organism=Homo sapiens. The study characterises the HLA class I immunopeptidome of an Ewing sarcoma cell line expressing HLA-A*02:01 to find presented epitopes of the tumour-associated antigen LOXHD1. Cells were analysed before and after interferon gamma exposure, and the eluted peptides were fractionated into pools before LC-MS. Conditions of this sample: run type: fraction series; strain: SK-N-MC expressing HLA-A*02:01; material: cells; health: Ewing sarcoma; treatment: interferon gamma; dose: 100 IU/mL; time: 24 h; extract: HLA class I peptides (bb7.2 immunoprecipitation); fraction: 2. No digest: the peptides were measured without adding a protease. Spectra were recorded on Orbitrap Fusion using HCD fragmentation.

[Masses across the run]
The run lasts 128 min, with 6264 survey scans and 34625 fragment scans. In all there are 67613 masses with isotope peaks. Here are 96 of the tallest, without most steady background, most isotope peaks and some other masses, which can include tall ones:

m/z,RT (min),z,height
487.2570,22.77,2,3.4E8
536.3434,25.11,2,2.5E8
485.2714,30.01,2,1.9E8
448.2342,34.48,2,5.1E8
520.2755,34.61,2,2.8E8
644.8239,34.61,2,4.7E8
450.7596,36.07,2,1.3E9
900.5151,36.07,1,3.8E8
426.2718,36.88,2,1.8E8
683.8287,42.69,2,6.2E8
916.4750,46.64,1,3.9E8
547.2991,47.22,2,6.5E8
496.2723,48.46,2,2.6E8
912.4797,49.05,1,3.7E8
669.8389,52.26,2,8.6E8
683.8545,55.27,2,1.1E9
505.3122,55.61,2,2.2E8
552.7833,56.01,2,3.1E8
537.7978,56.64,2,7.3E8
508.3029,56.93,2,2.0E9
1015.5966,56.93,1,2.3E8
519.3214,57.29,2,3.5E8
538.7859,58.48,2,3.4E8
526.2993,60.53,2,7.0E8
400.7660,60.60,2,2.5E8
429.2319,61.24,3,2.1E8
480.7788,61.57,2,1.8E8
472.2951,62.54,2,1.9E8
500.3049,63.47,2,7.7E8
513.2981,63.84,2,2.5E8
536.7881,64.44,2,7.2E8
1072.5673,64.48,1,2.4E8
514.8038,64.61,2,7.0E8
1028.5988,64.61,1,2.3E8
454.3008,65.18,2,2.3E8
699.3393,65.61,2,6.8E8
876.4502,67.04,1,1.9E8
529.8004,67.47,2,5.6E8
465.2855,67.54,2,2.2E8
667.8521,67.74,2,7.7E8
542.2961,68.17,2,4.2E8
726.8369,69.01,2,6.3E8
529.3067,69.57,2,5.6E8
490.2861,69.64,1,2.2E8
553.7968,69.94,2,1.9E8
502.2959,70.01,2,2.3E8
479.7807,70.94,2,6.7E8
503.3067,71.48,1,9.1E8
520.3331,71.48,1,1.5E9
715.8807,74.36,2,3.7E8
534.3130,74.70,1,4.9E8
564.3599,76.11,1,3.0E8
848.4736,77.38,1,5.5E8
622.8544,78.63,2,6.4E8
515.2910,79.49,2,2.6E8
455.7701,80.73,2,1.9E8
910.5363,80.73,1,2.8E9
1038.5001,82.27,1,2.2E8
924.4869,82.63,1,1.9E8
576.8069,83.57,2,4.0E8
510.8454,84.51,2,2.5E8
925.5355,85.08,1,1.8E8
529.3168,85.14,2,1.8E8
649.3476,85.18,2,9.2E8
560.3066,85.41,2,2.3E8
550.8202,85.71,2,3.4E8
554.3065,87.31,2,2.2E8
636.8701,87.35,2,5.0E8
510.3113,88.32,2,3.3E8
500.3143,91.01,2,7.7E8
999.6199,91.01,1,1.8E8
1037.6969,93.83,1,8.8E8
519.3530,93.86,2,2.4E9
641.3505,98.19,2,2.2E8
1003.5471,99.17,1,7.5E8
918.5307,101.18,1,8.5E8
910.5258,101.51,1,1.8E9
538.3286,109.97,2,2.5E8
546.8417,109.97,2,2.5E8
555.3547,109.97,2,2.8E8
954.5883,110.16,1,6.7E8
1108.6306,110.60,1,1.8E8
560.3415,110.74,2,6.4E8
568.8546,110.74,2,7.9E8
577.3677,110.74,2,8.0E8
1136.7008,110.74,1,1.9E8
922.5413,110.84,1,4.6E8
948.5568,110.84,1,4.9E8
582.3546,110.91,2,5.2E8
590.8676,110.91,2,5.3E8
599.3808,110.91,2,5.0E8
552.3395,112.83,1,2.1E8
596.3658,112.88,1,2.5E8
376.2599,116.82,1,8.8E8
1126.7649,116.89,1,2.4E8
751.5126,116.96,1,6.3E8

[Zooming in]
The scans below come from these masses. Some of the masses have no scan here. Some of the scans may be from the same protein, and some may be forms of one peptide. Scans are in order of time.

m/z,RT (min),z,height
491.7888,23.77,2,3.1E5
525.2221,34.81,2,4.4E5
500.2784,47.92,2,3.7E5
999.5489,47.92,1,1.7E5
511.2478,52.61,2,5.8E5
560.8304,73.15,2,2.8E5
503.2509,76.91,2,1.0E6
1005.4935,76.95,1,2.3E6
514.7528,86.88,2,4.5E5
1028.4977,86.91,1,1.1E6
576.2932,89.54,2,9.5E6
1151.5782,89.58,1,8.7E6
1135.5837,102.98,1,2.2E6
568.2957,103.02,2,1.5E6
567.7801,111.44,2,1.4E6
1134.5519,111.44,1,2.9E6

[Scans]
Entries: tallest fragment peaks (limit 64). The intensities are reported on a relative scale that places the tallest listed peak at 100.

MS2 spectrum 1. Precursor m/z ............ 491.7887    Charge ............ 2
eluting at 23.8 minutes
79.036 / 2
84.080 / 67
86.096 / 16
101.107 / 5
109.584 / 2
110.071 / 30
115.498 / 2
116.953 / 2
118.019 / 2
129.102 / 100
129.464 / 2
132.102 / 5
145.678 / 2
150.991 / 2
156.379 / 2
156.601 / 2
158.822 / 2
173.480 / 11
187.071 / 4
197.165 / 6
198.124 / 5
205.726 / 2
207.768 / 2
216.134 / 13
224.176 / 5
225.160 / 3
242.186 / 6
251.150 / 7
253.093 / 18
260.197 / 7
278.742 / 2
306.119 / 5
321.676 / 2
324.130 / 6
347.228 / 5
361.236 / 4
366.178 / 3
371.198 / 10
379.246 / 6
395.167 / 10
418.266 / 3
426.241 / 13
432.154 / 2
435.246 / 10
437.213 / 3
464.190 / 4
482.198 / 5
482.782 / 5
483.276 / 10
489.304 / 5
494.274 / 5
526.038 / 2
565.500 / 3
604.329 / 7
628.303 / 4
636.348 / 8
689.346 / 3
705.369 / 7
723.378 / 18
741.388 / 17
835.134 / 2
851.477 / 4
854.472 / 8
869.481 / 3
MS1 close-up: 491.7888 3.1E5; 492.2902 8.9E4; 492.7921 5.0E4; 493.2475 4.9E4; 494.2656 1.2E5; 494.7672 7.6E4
Ions assigned: 84.080 is imm(K-NH3), 86.096 is imm(L/I), 101.107 is a1, 110.071 is imm(H), 132.102 is y1, 224.176 is b2-H2O, 225.160 is b2-NH3, 242.186 is b2, 260.197 is y2, 324.130 is int(HDA), 347.228 is y3, 361.236 is b3-H2O, 366.178 is int(LHD), 371.198 is y7^2, 379.246 is b3, 395.167 is int(HDAA), 418.266 is y4, 426.241 is b8^2, 437.213 is int(LHDA), 482.782 is precursor-H2O^2, 483.276 is precursor-NH3^2, 489.304 is y5, 494.274 is b4, 604.329 is y6, 636.348 is b6, 705.369 is b7-H2O, 723.378 is b7, 741.388 is y7, 851.477 is b8, 854.472 is y8
Match: KLHDAASKL - 0.99

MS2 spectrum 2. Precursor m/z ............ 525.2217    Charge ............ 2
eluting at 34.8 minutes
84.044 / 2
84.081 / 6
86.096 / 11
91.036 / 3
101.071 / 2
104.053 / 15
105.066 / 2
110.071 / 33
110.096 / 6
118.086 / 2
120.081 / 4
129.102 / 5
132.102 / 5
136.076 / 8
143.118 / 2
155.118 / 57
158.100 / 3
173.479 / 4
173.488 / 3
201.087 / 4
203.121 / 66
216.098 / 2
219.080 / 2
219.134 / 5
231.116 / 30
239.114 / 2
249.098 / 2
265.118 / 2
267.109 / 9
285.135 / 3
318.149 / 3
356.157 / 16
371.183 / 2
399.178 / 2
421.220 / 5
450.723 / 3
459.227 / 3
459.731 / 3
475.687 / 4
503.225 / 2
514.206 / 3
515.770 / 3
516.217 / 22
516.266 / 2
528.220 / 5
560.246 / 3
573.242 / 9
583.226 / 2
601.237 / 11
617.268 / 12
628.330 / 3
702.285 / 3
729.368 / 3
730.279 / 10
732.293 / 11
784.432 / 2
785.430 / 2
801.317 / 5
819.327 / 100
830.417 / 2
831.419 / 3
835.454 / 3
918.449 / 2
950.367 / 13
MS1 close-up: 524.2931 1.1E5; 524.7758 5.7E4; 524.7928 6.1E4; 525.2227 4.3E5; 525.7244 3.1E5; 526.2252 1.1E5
Ions assigned: 84.044 is imm(E-H2O), 104.053 is imm(M), 110.071 is imm(H), 120.081 is imm(F), 201.087 is y2-H2O, 203.121 is a2, 219.080 is int(MS), 231.116 is b2, 239.114 is int(HE-CO), 249.098 is int(HE-H2O), 267.109 is int(HE), 285.135 is int(FH), 318.149 is b3, 356.157 is y3, 399.178 is int(GGFH), 475.687 is y9^2, 503.225 is y4, 516.217 is precursor-H2O^2, 560.246 is y5, 617.268 is y6, 732.293 is y7, 801.317 is y8-H2O, 819.327 is y8, 950.367 is y9
Match: VMSDGGFHEA - 0.99

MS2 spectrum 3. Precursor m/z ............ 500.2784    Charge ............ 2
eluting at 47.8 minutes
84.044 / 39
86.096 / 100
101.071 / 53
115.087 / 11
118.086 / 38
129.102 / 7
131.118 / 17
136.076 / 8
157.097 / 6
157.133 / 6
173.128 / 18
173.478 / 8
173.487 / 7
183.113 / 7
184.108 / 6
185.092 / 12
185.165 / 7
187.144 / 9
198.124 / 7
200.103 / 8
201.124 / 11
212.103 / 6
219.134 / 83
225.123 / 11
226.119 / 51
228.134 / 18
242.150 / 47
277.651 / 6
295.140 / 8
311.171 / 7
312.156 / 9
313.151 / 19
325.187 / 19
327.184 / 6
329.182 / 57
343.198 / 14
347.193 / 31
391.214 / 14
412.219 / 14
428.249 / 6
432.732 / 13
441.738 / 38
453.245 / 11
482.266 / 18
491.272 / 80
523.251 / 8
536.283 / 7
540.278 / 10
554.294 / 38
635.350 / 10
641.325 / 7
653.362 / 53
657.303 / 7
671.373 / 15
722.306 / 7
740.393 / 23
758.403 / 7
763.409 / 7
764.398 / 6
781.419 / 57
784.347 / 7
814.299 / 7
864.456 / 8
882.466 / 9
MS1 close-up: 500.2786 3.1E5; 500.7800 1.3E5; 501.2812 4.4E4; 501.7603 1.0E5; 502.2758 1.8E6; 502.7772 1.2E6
Ions assigned: 84.044 is imm(Q-NH3), 86.096 is imm(L/I), 101.071 is imm(Q), 118.086 is y1, 157.097 is int(SP-CO), 185.092 is int(SP), 198.124 is int(PQ-CO), 201.124 is y2-H2O, 219.134 is y2, 225.123 is b2-NH3, 226.119 is int(PQ), 228.134 is int(QV), 242.150 is b2, 295.140 is int(QSP-H2O), 311.171 is b3-H2O, 312.156 is b3-NH3, 313.151 is int(QSP), 325.187 is int(PQV), 329.182 is b3, 347.193 is y3, 412.219 is int(SPQV), 428.249 is y4-H2O, 453.245 is int(PQVQ), 491.272 is precursor-H2O^2, 536.283 is b5-H2O, 554.294 is b5, 635.350 is b6-H2O, 653.362 is b6, 671.373 is y6, 740.393 is y7-H2O, 758.403 is y7, 763.409 is b7-H2O, 764.398 is b7-NH3, 781.419 is b7, 864.456 is b8-H2O, 882.466 is b8
Match: IQSPQVQTV - 0.95

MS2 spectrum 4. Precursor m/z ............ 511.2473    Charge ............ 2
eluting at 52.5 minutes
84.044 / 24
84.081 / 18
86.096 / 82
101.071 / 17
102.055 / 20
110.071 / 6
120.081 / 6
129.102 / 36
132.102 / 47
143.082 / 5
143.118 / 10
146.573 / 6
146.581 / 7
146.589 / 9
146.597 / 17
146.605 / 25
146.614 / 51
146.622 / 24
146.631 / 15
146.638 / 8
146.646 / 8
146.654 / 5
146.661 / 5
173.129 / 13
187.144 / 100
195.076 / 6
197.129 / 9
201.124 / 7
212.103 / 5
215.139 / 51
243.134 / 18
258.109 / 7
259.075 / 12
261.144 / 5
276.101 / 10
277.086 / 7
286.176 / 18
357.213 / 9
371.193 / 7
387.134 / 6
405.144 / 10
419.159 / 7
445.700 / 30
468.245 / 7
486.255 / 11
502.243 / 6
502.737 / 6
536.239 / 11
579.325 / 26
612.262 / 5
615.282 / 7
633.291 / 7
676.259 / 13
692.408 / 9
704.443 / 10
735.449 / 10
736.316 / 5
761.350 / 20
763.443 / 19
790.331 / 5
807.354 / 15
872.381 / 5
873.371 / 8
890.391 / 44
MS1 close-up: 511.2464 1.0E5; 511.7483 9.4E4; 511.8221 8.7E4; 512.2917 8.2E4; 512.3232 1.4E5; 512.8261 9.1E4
Ions assigned: 84.044 is imm(E-H2O), 86.096 is imm(L/I), 101.071 is imm(Q), 102.055 is imm(E), 132.102 is y1, 143.082 is int(AA), 187.144 is a2, 197.129 is b2-H2O, 215.139 is b2, 243.134 is y2-H2O, 258.109 is int(QE), 259.075 is int(EM(ox)-H2O), 261.144 is y2, 276.101 is int(M(ox)Q), 277.086 is int(EM(ox)), 286.176 is b3, 357.213 is b4, 371.193 is y3-H2O, 387.134 is int(EM(ox)Q-H2O), 405.144 is int(EM(ox)Q), 419.159 is int(AAEM(ox)), 468.245 is b5-H2O, 486.255 is b5, 502.243 is precursor-H2O^2, 502.737 is precursor-NH3^2, 536.239 is y4, 615.282 is b6-H2O, 633.291 is b6, 736.316 is y6, 761.350 is b7, 790.331 is y7-NH3, 807.354 is y7, 872.381 is b8-H2O, 873.371 is b8-NH3, 890.391 is b8
Match: TLAAEM(ox)QEL - 0.99

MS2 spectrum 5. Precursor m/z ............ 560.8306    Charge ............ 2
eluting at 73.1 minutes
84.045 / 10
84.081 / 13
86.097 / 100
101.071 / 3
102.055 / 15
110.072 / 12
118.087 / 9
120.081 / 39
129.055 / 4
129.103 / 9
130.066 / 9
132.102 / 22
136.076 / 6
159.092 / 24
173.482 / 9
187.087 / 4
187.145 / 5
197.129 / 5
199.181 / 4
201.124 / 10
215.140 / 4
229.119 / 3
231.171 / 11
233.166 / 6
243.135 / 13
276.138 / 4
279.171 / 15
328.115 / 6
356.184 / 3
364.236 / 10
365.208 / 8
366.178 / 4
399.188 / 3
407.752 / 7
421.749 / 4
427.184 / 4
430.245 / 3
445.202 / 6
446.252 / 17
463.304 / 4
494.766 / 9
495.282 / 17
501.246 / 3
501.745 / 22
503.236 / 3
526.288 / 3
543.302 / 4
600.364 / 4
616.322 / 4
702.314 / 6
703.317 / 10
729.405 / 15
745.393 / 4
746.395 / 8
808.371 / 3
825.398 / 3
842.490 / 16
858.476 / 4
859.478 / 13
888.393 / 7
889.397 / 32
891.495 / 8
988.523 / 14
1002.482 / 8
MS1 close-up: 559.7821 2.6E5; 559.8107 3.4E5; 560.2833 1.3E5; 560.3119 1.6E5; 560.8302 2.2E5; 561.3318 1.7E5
Ions assigned: 84.045 is imm(E-H2O), 86.097 is imm(L/I), 102.055 is imm(E), 110.072 is imm(H), 120.081 is imm(F), 132.102 is y1, 199.181 is a2, 215.140 is int(EI-CO), 243.135 is int(EI), 279.171 is y2, 364.236 is b3, 365.208 is b6^2, 366.178 is int(VHE), 421.749 is b7^2, 463.304 is b4, 495.282 is b8^2, 503.236 is int(HVHE), 600.364 is b5, 729.405 is b6, 842.490 is b7
Match: LLHVHEIFL - 0.99

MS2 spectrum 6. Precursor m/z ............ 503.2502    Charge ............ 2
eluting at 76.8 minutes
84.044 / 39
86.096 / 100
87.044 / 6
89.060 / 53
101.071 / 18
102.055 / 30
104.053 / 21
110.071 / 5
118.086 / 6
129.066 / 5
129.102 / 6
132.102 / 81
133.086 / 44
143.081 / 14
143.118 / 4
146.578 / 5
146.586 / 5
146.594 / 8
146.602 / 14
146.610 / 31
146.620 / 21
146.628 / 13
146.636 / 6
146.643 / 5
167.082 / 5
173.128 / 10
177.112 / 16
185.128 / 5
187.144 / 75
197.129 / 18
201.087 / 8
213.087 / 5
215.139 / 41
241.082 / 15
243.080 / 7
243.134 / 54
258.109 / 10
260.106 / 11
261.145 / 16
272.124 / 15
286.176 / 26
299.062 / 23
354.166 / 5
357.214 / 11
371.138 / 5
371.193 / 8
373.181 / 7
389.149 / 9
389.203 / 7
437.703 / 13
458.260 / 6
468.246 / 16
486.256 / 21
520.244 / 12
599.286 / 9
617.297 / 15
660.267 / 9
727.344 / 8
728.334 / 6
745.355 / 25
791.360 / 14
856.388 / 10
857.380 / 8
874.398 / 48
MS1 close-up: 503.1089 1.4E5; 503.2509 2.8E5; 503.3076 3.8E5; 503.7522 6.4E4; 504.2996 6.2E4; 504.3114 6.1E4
Against scan 4, this peptide measures about 15.99 Da lighter. The peaks in common include that scan's b2, b3, b4, b5, y1 and y2. Moved by the same mass: that scan's b6 to 617.297, b7 to 745.355, b8 to 874.398, y4 to 520.244, y7 to 791.360.
Ions assigned: 84.044 is imm(E-H2O), 86.096 is imm(L/I), 101.071 is imm(Q), 102.055 is imm(E), 104.053 is imm(M), 132.102 is y1, 143.081 is int(AA), 185.128 is int(LA), 187.144 is a2, 197.129 is b2-H2O, 201.087 is int(AE), 215.139 is b2, 243.134 is y2-H2O, 258.109 is int(QE), 260.106 is int(MQ), 261.145 is y2, 272.124 is int(AAE), 286.176 is b3, 357.214 is b4, 371.138 is int(EMQ-H2O), 371.193 is y3-H2O, 389.149 is int(EMQ), 389.203 is y3, 458.260 is a5, 468.246 is b5-H2O, 486.256 is b5, 520.244 is y4, 599.286 is b6-H2O, 617.297 is b6, 727.344 is b7-H2O, 728.334 is b7-NH3, 745.355 is b7, 791.360 is y7, 856.388 is b8-H2O, 857.380 is b8-NH3, 874.398 is b8
Match: TLAAEMQEL - 0.99

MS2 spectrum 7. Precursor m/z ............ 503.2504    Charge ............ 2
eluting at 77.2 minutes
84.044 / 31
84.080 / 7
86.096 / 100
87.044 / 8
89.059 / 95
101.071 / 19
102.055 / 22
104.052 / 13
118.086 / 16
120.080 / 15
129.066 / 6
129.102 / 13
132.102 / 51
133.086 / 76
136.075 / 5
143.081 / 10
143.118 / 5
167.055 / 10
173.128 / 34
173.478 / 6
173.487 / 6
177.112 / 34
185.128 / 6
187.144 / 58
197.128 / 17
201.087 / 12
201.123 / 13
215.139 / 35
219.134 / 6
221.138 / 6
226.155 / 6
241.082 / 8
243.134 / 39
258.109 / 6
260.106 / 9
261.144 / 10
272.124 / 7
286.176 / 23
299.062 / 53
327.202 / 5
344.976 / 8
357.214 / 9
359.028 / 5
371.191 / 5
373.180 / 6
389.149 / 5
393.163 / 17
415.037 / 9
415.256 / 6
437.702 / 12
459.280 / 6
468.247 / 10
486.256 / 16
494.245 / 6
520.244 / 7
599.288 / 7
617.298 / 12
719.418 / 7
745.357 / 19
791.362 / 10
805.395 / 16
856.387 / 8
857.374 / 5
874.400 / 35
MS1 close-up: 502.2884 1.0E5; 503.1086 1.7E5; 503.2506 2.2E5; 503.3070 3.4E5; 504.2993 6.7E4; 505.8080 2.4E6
The same precursor as scan 6 and at about the same time. Shared peaks include that scan's b5, b6, b7, b8, y1, y2, y4 and y7.
Ions assigned: 84.044 is imm(E-H2O), 86.096 is imm(L/I), 101.071 is imm(Q), 102.055 is imm(E), 104.052 is imm(M), 132.102 is y1, 143.081 is int(AA), 185.128 is int(LA), 187.144 is a2, 197.128 is b2-H2O, 201.087 is int(AE), 215.139 is b2, 243.134 is y2-H2O, 258.109 is int(QE), 260.106 is int(MQ), 261.144 is y2, 272.124 is int(AAE), 286.176 is b3, 357.214 is b4, 371.191 is y3-H2O, 389.149 is int(EMQ), 468.247 is b5-H2O, 486.256 is b5, 494.245 is precursor-H2O^2, 520.244 is y4, 599.288 is b6-H2O, 617.298 is b6, 745.357 is b7, 791.362 is y7, 856.387 is b8-H2O, 857.374 is b8-NH3, 874.400 is b8
Match: TLAAEMQEL - 0.99

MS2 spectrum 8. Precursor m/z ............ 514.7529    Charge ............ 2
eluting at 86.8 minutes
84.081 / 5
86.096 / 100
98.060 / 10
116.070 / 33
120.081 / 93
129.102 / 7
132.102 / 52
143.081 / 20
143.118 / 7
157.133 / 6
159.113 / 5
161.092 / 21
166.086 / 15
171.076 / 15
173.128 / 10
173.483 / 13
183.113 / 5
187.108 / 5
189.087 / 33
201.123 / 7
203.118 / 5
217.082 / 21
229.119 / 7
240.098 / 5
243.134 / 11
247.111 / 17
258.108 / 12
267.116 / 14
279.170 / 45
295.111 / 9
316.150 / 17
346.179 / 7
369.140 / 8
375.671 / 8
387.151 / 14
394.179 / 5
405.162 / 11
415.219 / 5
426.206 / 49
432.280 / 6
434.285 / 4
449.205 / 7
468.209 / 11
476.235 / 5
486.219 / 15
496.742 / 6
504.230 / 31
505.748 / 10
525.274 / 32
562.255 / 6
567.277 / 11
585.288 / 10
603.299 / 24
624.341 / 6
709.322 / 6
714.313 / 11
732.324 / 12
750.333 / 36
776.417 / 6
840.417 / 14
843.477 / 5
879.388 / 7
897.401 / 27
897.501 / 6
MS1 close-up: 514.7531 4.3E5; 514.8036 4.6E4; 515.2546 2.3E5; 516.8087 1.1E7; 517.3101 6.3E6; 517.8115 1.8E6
Ions assigned: 86.096 is imm(L/I), 120.081 is imm(F), 132.102 is y1, 161.092 is a2, 171.076 is b2-H2O, 189.087 is b2, 201.123 is int(EV-CO), 217.082 is int(SE), 229.119 is int(EV), 247.111 is int(VM(ox)), 258.108 is b3-H2O, 267.116 is int(M(ox)F-CO), 279.170 is y2, 295.111 is int(M(ox)F), 316.150 is int(SEV), 346.179 is int(VVM(ox)), 387.151 is b4-H2O, 394.179 is int(VM(ox)F), 405.162 is b4, 415.219 is int(SEVV), 426.206 is y3, 476.235 is a5, 486.219 is b5-H2O, 504.230 is b5, 505.748 is precursor-H2O^2, 525.274 is y4, 585.288 is b6-H2O, 603.299 is b6, 624.341 is y5, 732.324 is b7-H2O, 750.333 is b7, 776.417 is y7-CH4SO, 840.417 is y7, 879.388 is b8-H2O, 897.401 is b8
Match: STSEVVM(ox)FL - 0.99

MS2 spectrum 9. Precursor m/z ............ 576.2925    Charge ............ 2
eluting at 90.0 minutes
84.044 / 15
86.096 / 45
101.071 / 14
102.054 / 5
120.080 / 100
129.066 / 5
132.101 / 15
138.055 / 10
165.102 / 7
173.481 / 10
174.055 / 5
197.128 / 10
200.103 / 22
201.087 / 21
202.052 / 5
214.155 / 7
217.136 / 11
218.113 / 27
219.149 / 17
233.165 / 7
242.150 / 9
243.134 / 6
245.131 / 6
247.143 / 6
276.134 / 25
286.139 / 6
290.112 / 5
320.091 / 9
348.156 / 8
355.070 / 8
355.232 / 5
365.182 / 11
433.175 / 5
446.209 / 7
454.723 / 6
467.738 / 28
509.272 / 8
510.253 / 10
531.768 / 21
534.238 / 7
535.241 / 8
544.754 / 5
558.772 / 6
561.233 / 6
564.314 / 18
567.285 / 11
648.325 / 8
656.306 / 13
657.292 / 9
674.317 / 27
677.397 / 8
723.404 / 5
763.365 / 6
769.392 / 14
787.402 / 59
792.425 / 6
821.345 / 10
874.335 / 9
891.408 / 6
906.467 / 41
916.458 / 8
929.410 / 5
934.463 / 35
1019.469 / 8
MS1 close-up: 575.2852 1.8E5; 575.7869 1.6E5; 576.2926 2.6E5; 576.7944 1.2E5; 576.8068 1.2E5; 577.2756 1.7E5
Ions assigned: 84.044 is imm(Q-NH3), 86.096 is imm(L/I), 101.071 is a1, 120.080 is imm(F), 200.103 is y2-H2O, 201.087 is y2-NH3, 214.155 is a2, 218.113 is y2, 242.150 is b2, 276.134 is int(FQ), 286.139 is int(LDG), 320.091 is int(DGM(ox)), 348.156 is y3-NH3, 355.232 is b3, 365.182 is y3, 433.175 is int(LDGM(ox)), 509.272 is b5-H2O, 510.253 is b5-NH3, 567.285 is precursor-H2O^2, 656.306 is b6-H2O, 657.292 is b6-NH3, 674.317 is b6, 723.404 is b7-CH4SO, 769.392 is b7-H2O, 787.402 is b7, 916.458 is b8-H2O, 934.463 is b8
Match: QLLDGM(ox)IFQA - 0.99
Another precursor seems to contribute: FVNDIFERI, charge 2, m/z 576.81; its peaks: 132.101 is y1, 247.143 is b2, 564.314 is y4, 677.397 is y5, 792.425 is y6, 906.467 is y7

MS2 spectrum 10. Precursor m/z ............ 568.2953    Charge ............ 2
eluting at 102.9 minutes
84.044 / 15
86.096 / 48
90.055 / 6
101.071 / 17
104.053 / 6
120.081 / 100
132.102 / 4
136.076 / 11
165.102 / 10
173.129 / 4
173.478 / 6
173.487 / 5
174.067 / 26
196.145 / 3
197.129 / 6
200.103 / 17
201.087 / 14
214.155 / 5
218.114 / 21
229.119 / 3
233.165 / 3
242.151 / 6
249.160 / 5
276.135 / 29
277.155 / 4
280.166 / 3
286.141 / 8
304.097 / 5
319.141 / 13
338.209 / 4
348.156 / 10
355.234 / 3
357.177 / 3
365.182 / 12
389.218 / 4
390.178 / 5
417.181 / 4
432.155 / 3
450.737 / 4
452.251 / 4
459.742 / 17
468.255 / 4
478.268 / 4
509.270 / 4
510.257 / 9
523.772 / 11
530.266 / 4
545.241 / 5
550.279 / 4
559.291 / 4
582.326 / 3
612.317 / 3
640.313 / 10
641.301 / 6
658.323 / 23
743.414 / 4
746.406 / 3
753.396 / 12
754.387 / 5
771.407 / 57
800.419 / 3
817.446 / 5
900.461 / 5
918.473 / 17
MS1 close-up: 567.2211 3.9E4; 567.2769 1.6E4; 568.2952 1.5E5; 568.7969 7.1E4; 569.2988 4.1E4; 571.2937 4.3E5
Compared with scan 9, the neutral mass is about 15.99 Da lighter. Shared peaks include that scan's b2, b3, y2 and y3. Moved by the same mass: scan 9's b6 to 658.323, b7 to 771.407, b8 to 918.473.
Ions assigned: 84.044 is imm(Q-NH3), 86.096 is imm(L/I), 90.055 is y1, 101.071 is a1, 104.053 is imm(M), 120.081 is imm(F), 200.103 is y2-H2O, 201.087 is y2-NH3, 214.155 is a2, 218.114 is y2, 229.119 is int(LD), 242.151 is b2, 276.135 is int(FQ), 286.141 is int(LDG), 304.097 is int(DGM), 338.209 is b3-NH3, 348.156 is y3-NH3, 355.234 is b3, 365.182 is y3, 389.218 is int(IFQ), 417.181 is int(LDGM), 452.251 is b4-H2O, 478.268 is y4, 509.270 is b5-H2O, 510.257 is b5-NH3, 559.291 is precursor-H2O^2, 640.313 is b6-H2O, 641.301 is b6-NH3, 658.323 is b6, 743.414 is a7, 753.396 is b7-H2O, 754.387 is b7-NH3, 771.407 is b7, 900.461 is b8-H2O, 918.473 is b8
Match: QLLDGMIFQA - 0.99

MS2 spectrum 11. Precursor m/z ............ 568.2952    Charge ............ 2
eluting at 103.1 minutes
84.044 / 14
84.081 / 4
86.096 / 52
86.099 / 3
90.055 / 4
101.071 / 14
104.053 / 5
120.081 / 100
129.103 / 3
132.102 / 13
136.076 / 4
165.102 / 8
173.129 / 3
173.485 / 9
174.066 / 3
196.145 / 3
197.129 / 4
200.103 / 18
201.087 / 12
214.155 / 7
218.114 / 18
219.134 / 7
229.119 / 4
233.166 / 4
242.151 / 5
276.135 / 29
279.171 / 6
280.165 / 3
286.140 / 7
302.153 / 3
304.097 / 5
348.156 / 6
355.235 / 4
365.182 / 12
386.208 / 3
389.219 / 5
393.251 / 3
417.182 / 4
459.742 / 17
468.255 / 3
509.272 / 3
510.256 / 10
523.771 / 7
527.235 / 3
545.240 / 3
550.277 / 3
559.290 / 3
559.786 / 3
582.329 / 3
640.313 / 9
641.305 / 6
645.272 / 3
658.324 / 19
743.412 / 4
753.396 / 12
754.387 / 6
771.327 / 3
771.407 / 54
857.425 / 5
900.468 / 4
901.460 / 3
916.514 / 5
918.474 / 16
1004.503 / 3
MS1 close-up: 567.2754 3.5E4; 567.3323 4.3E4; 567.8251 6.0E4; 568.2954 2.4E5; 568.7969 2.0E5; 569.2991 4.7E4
The same precursor as scan 10 and at about the same time. The peaks in common include scan 10's b2, b3, b6, b7, b8, y1, y2 and y3.
Ions assigned: 84.044 is imm(Q-NH3), 86.096 is imm(L/I), 90.055 is y1, 101.071 is a1, 104.053 is imm(M), 120.081 is imm(F), 200.103 is y2-H2O, 201.087 is y2-NH3, 214.155 is a2, 218.114 is y2, 229.119 is int(LD), 242.151 is b2, 276.135 is int(FQ), 286.140 is int(LDG), 302.153 is int(GMI), 304.097 is int(DGM), 348.156 is y3-NH3, 355.235 is b3, 365.182 is y3, 389.219 is int(IFQ), 417.182 is int(LDGM), 509.272 is b5-H2O, 510.256 is b5-NH3, 559.290 is precursor-H2O^2, 559.786 is precursor-NH3^2, 640.313 is b6-H2O, 658.324 is b6, 743.412 is a7, 753.396 is b7-H2O, 754.387 is b7-NH3, 771.407 is b7, 900.468 is b8-H2O, 918.474 is b8
Match: QLLDGMIFQA - 0.99

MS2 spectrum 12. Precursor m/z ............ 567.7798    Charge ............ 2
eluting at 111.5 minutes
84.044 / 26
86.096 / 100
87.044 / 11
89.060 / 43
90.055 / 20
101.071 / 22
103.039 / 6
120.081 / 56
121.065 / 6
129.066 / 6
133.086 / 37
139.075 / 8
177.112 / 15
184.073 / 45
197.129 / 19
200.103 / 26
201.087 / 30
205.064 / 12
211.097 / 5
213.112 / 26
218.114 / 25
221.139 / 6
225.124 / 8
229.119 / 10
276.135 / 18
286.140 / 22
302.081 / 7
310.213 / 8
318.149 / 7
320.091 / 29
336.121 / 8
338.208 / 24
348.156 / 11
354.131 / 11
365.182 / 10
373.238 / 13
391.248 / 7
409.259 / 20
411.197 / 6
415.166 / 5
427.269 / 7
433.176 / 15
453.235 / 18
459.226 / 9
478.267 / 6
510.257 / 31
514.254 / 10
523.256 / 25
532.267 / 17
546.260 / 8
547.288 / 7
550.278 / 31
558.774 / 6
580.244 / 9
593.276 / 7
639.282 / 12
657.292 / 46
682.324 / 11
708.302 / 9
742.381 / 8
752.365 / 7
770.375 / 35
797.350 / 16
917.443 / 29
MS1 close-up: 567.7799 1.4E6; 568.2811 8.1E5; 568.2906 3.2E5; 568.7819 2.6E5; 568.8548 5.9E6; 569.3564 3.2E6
Against scan 9, this peptide measures about 17.03 Da lighter. Recurring here: that scan's y2 and y3. Shifted by that mass: that scan's b2 to 225.124, b3 to 338.208, b6 to 657.292, b7 to 770.375, b8 to 917.443.
Ions assigned: 84.044 is a1, 86.096 is imm(L/I), 90.055 is y1, 101.071 is imm(Q), 120.081 is imm(F), 197.129 is a2, 200.103 is y2-H2O, 201.087 is y2-NH3, 205.064 is int(GM(ox)), 218.114 is y2, 225.124 is b2, 229.119 is int(LD), 276.135 is int(FQ), 286.140 is int(LDG), 310.213 is a3, 318.149 is int(GM(ox)I), 320.091 is int(DGM(ox)), 338.208 is b3, 348.156 is y3-NH3, 365.182 is y3, 433.176 is int(LDGM(ox)), 453.235 is b4, 478.267 is y4, 510.257 is b5, 558.774 is precursor-H2O^2, 639.282 is b6-H2O, 657.292 is b6, 682.324 is y6, 742.381 is a7, 752.365 is b7-H2O, 770.375 is b7, 797.350 is y7, 917.443 is b8
Match: (pyro)-QLLDGM(ox)IFQA - 0.99

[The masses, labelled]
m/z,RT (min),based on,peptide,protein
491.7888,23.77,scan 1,KLHDAASKL,KIF11
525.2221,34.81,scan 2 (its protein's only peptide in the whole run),VMSDGGFHEA,KPNA1 (rests on one peptide)
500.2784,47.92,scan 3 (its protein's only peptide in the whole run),IQSPQVQTV,CREB1 (rests on one peptide)
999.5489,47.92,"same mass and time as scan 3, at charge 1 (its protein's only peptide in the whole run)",IQSPQVQTV,CREB1 (rests on one peptide)
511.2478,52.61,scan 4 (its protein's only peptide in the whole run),TLAAEM(ox)QEL,CCAR2 (rests on one peptide)
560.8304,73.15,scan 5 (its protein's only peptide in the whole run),LLHVHEIFL,PHTF2 (rests on one peptide)
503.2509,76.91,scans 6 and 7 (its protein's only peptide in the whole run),TLAAEMQEL,CCAR2 (rests on one peptide)
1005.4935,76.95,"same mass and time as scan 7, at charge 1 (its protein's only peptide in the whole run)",TLAAEMQEL,CCAR2 (rests on one peptide)
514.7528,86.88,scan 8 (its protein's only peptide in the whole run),STSEVVM(ox)FL,ICE1 (rests on one peptide)
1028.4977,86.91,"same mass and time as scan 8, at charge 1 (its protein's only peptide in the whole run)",STSEVVM(ox)FL,ICE1 (rests on one peptide)
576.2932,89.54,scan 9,QLLDGM(ox)IFQA,WASHC4
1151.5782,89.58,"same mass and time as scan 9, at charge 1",QLLDGM(ox)IFQA,WASHC4
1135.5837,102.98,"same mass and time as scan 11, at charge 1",QLLDGMIFQA,WASHC4
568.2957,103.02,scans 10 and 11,QLLDGMIFQA,WASHC4
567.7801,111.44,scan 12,(pyro)-QLLDGM(ox)IFQA,WASHC4
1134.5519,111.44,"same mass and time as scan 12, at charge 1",(pyro)-QLLDGM(ox)IFQA,WASHC4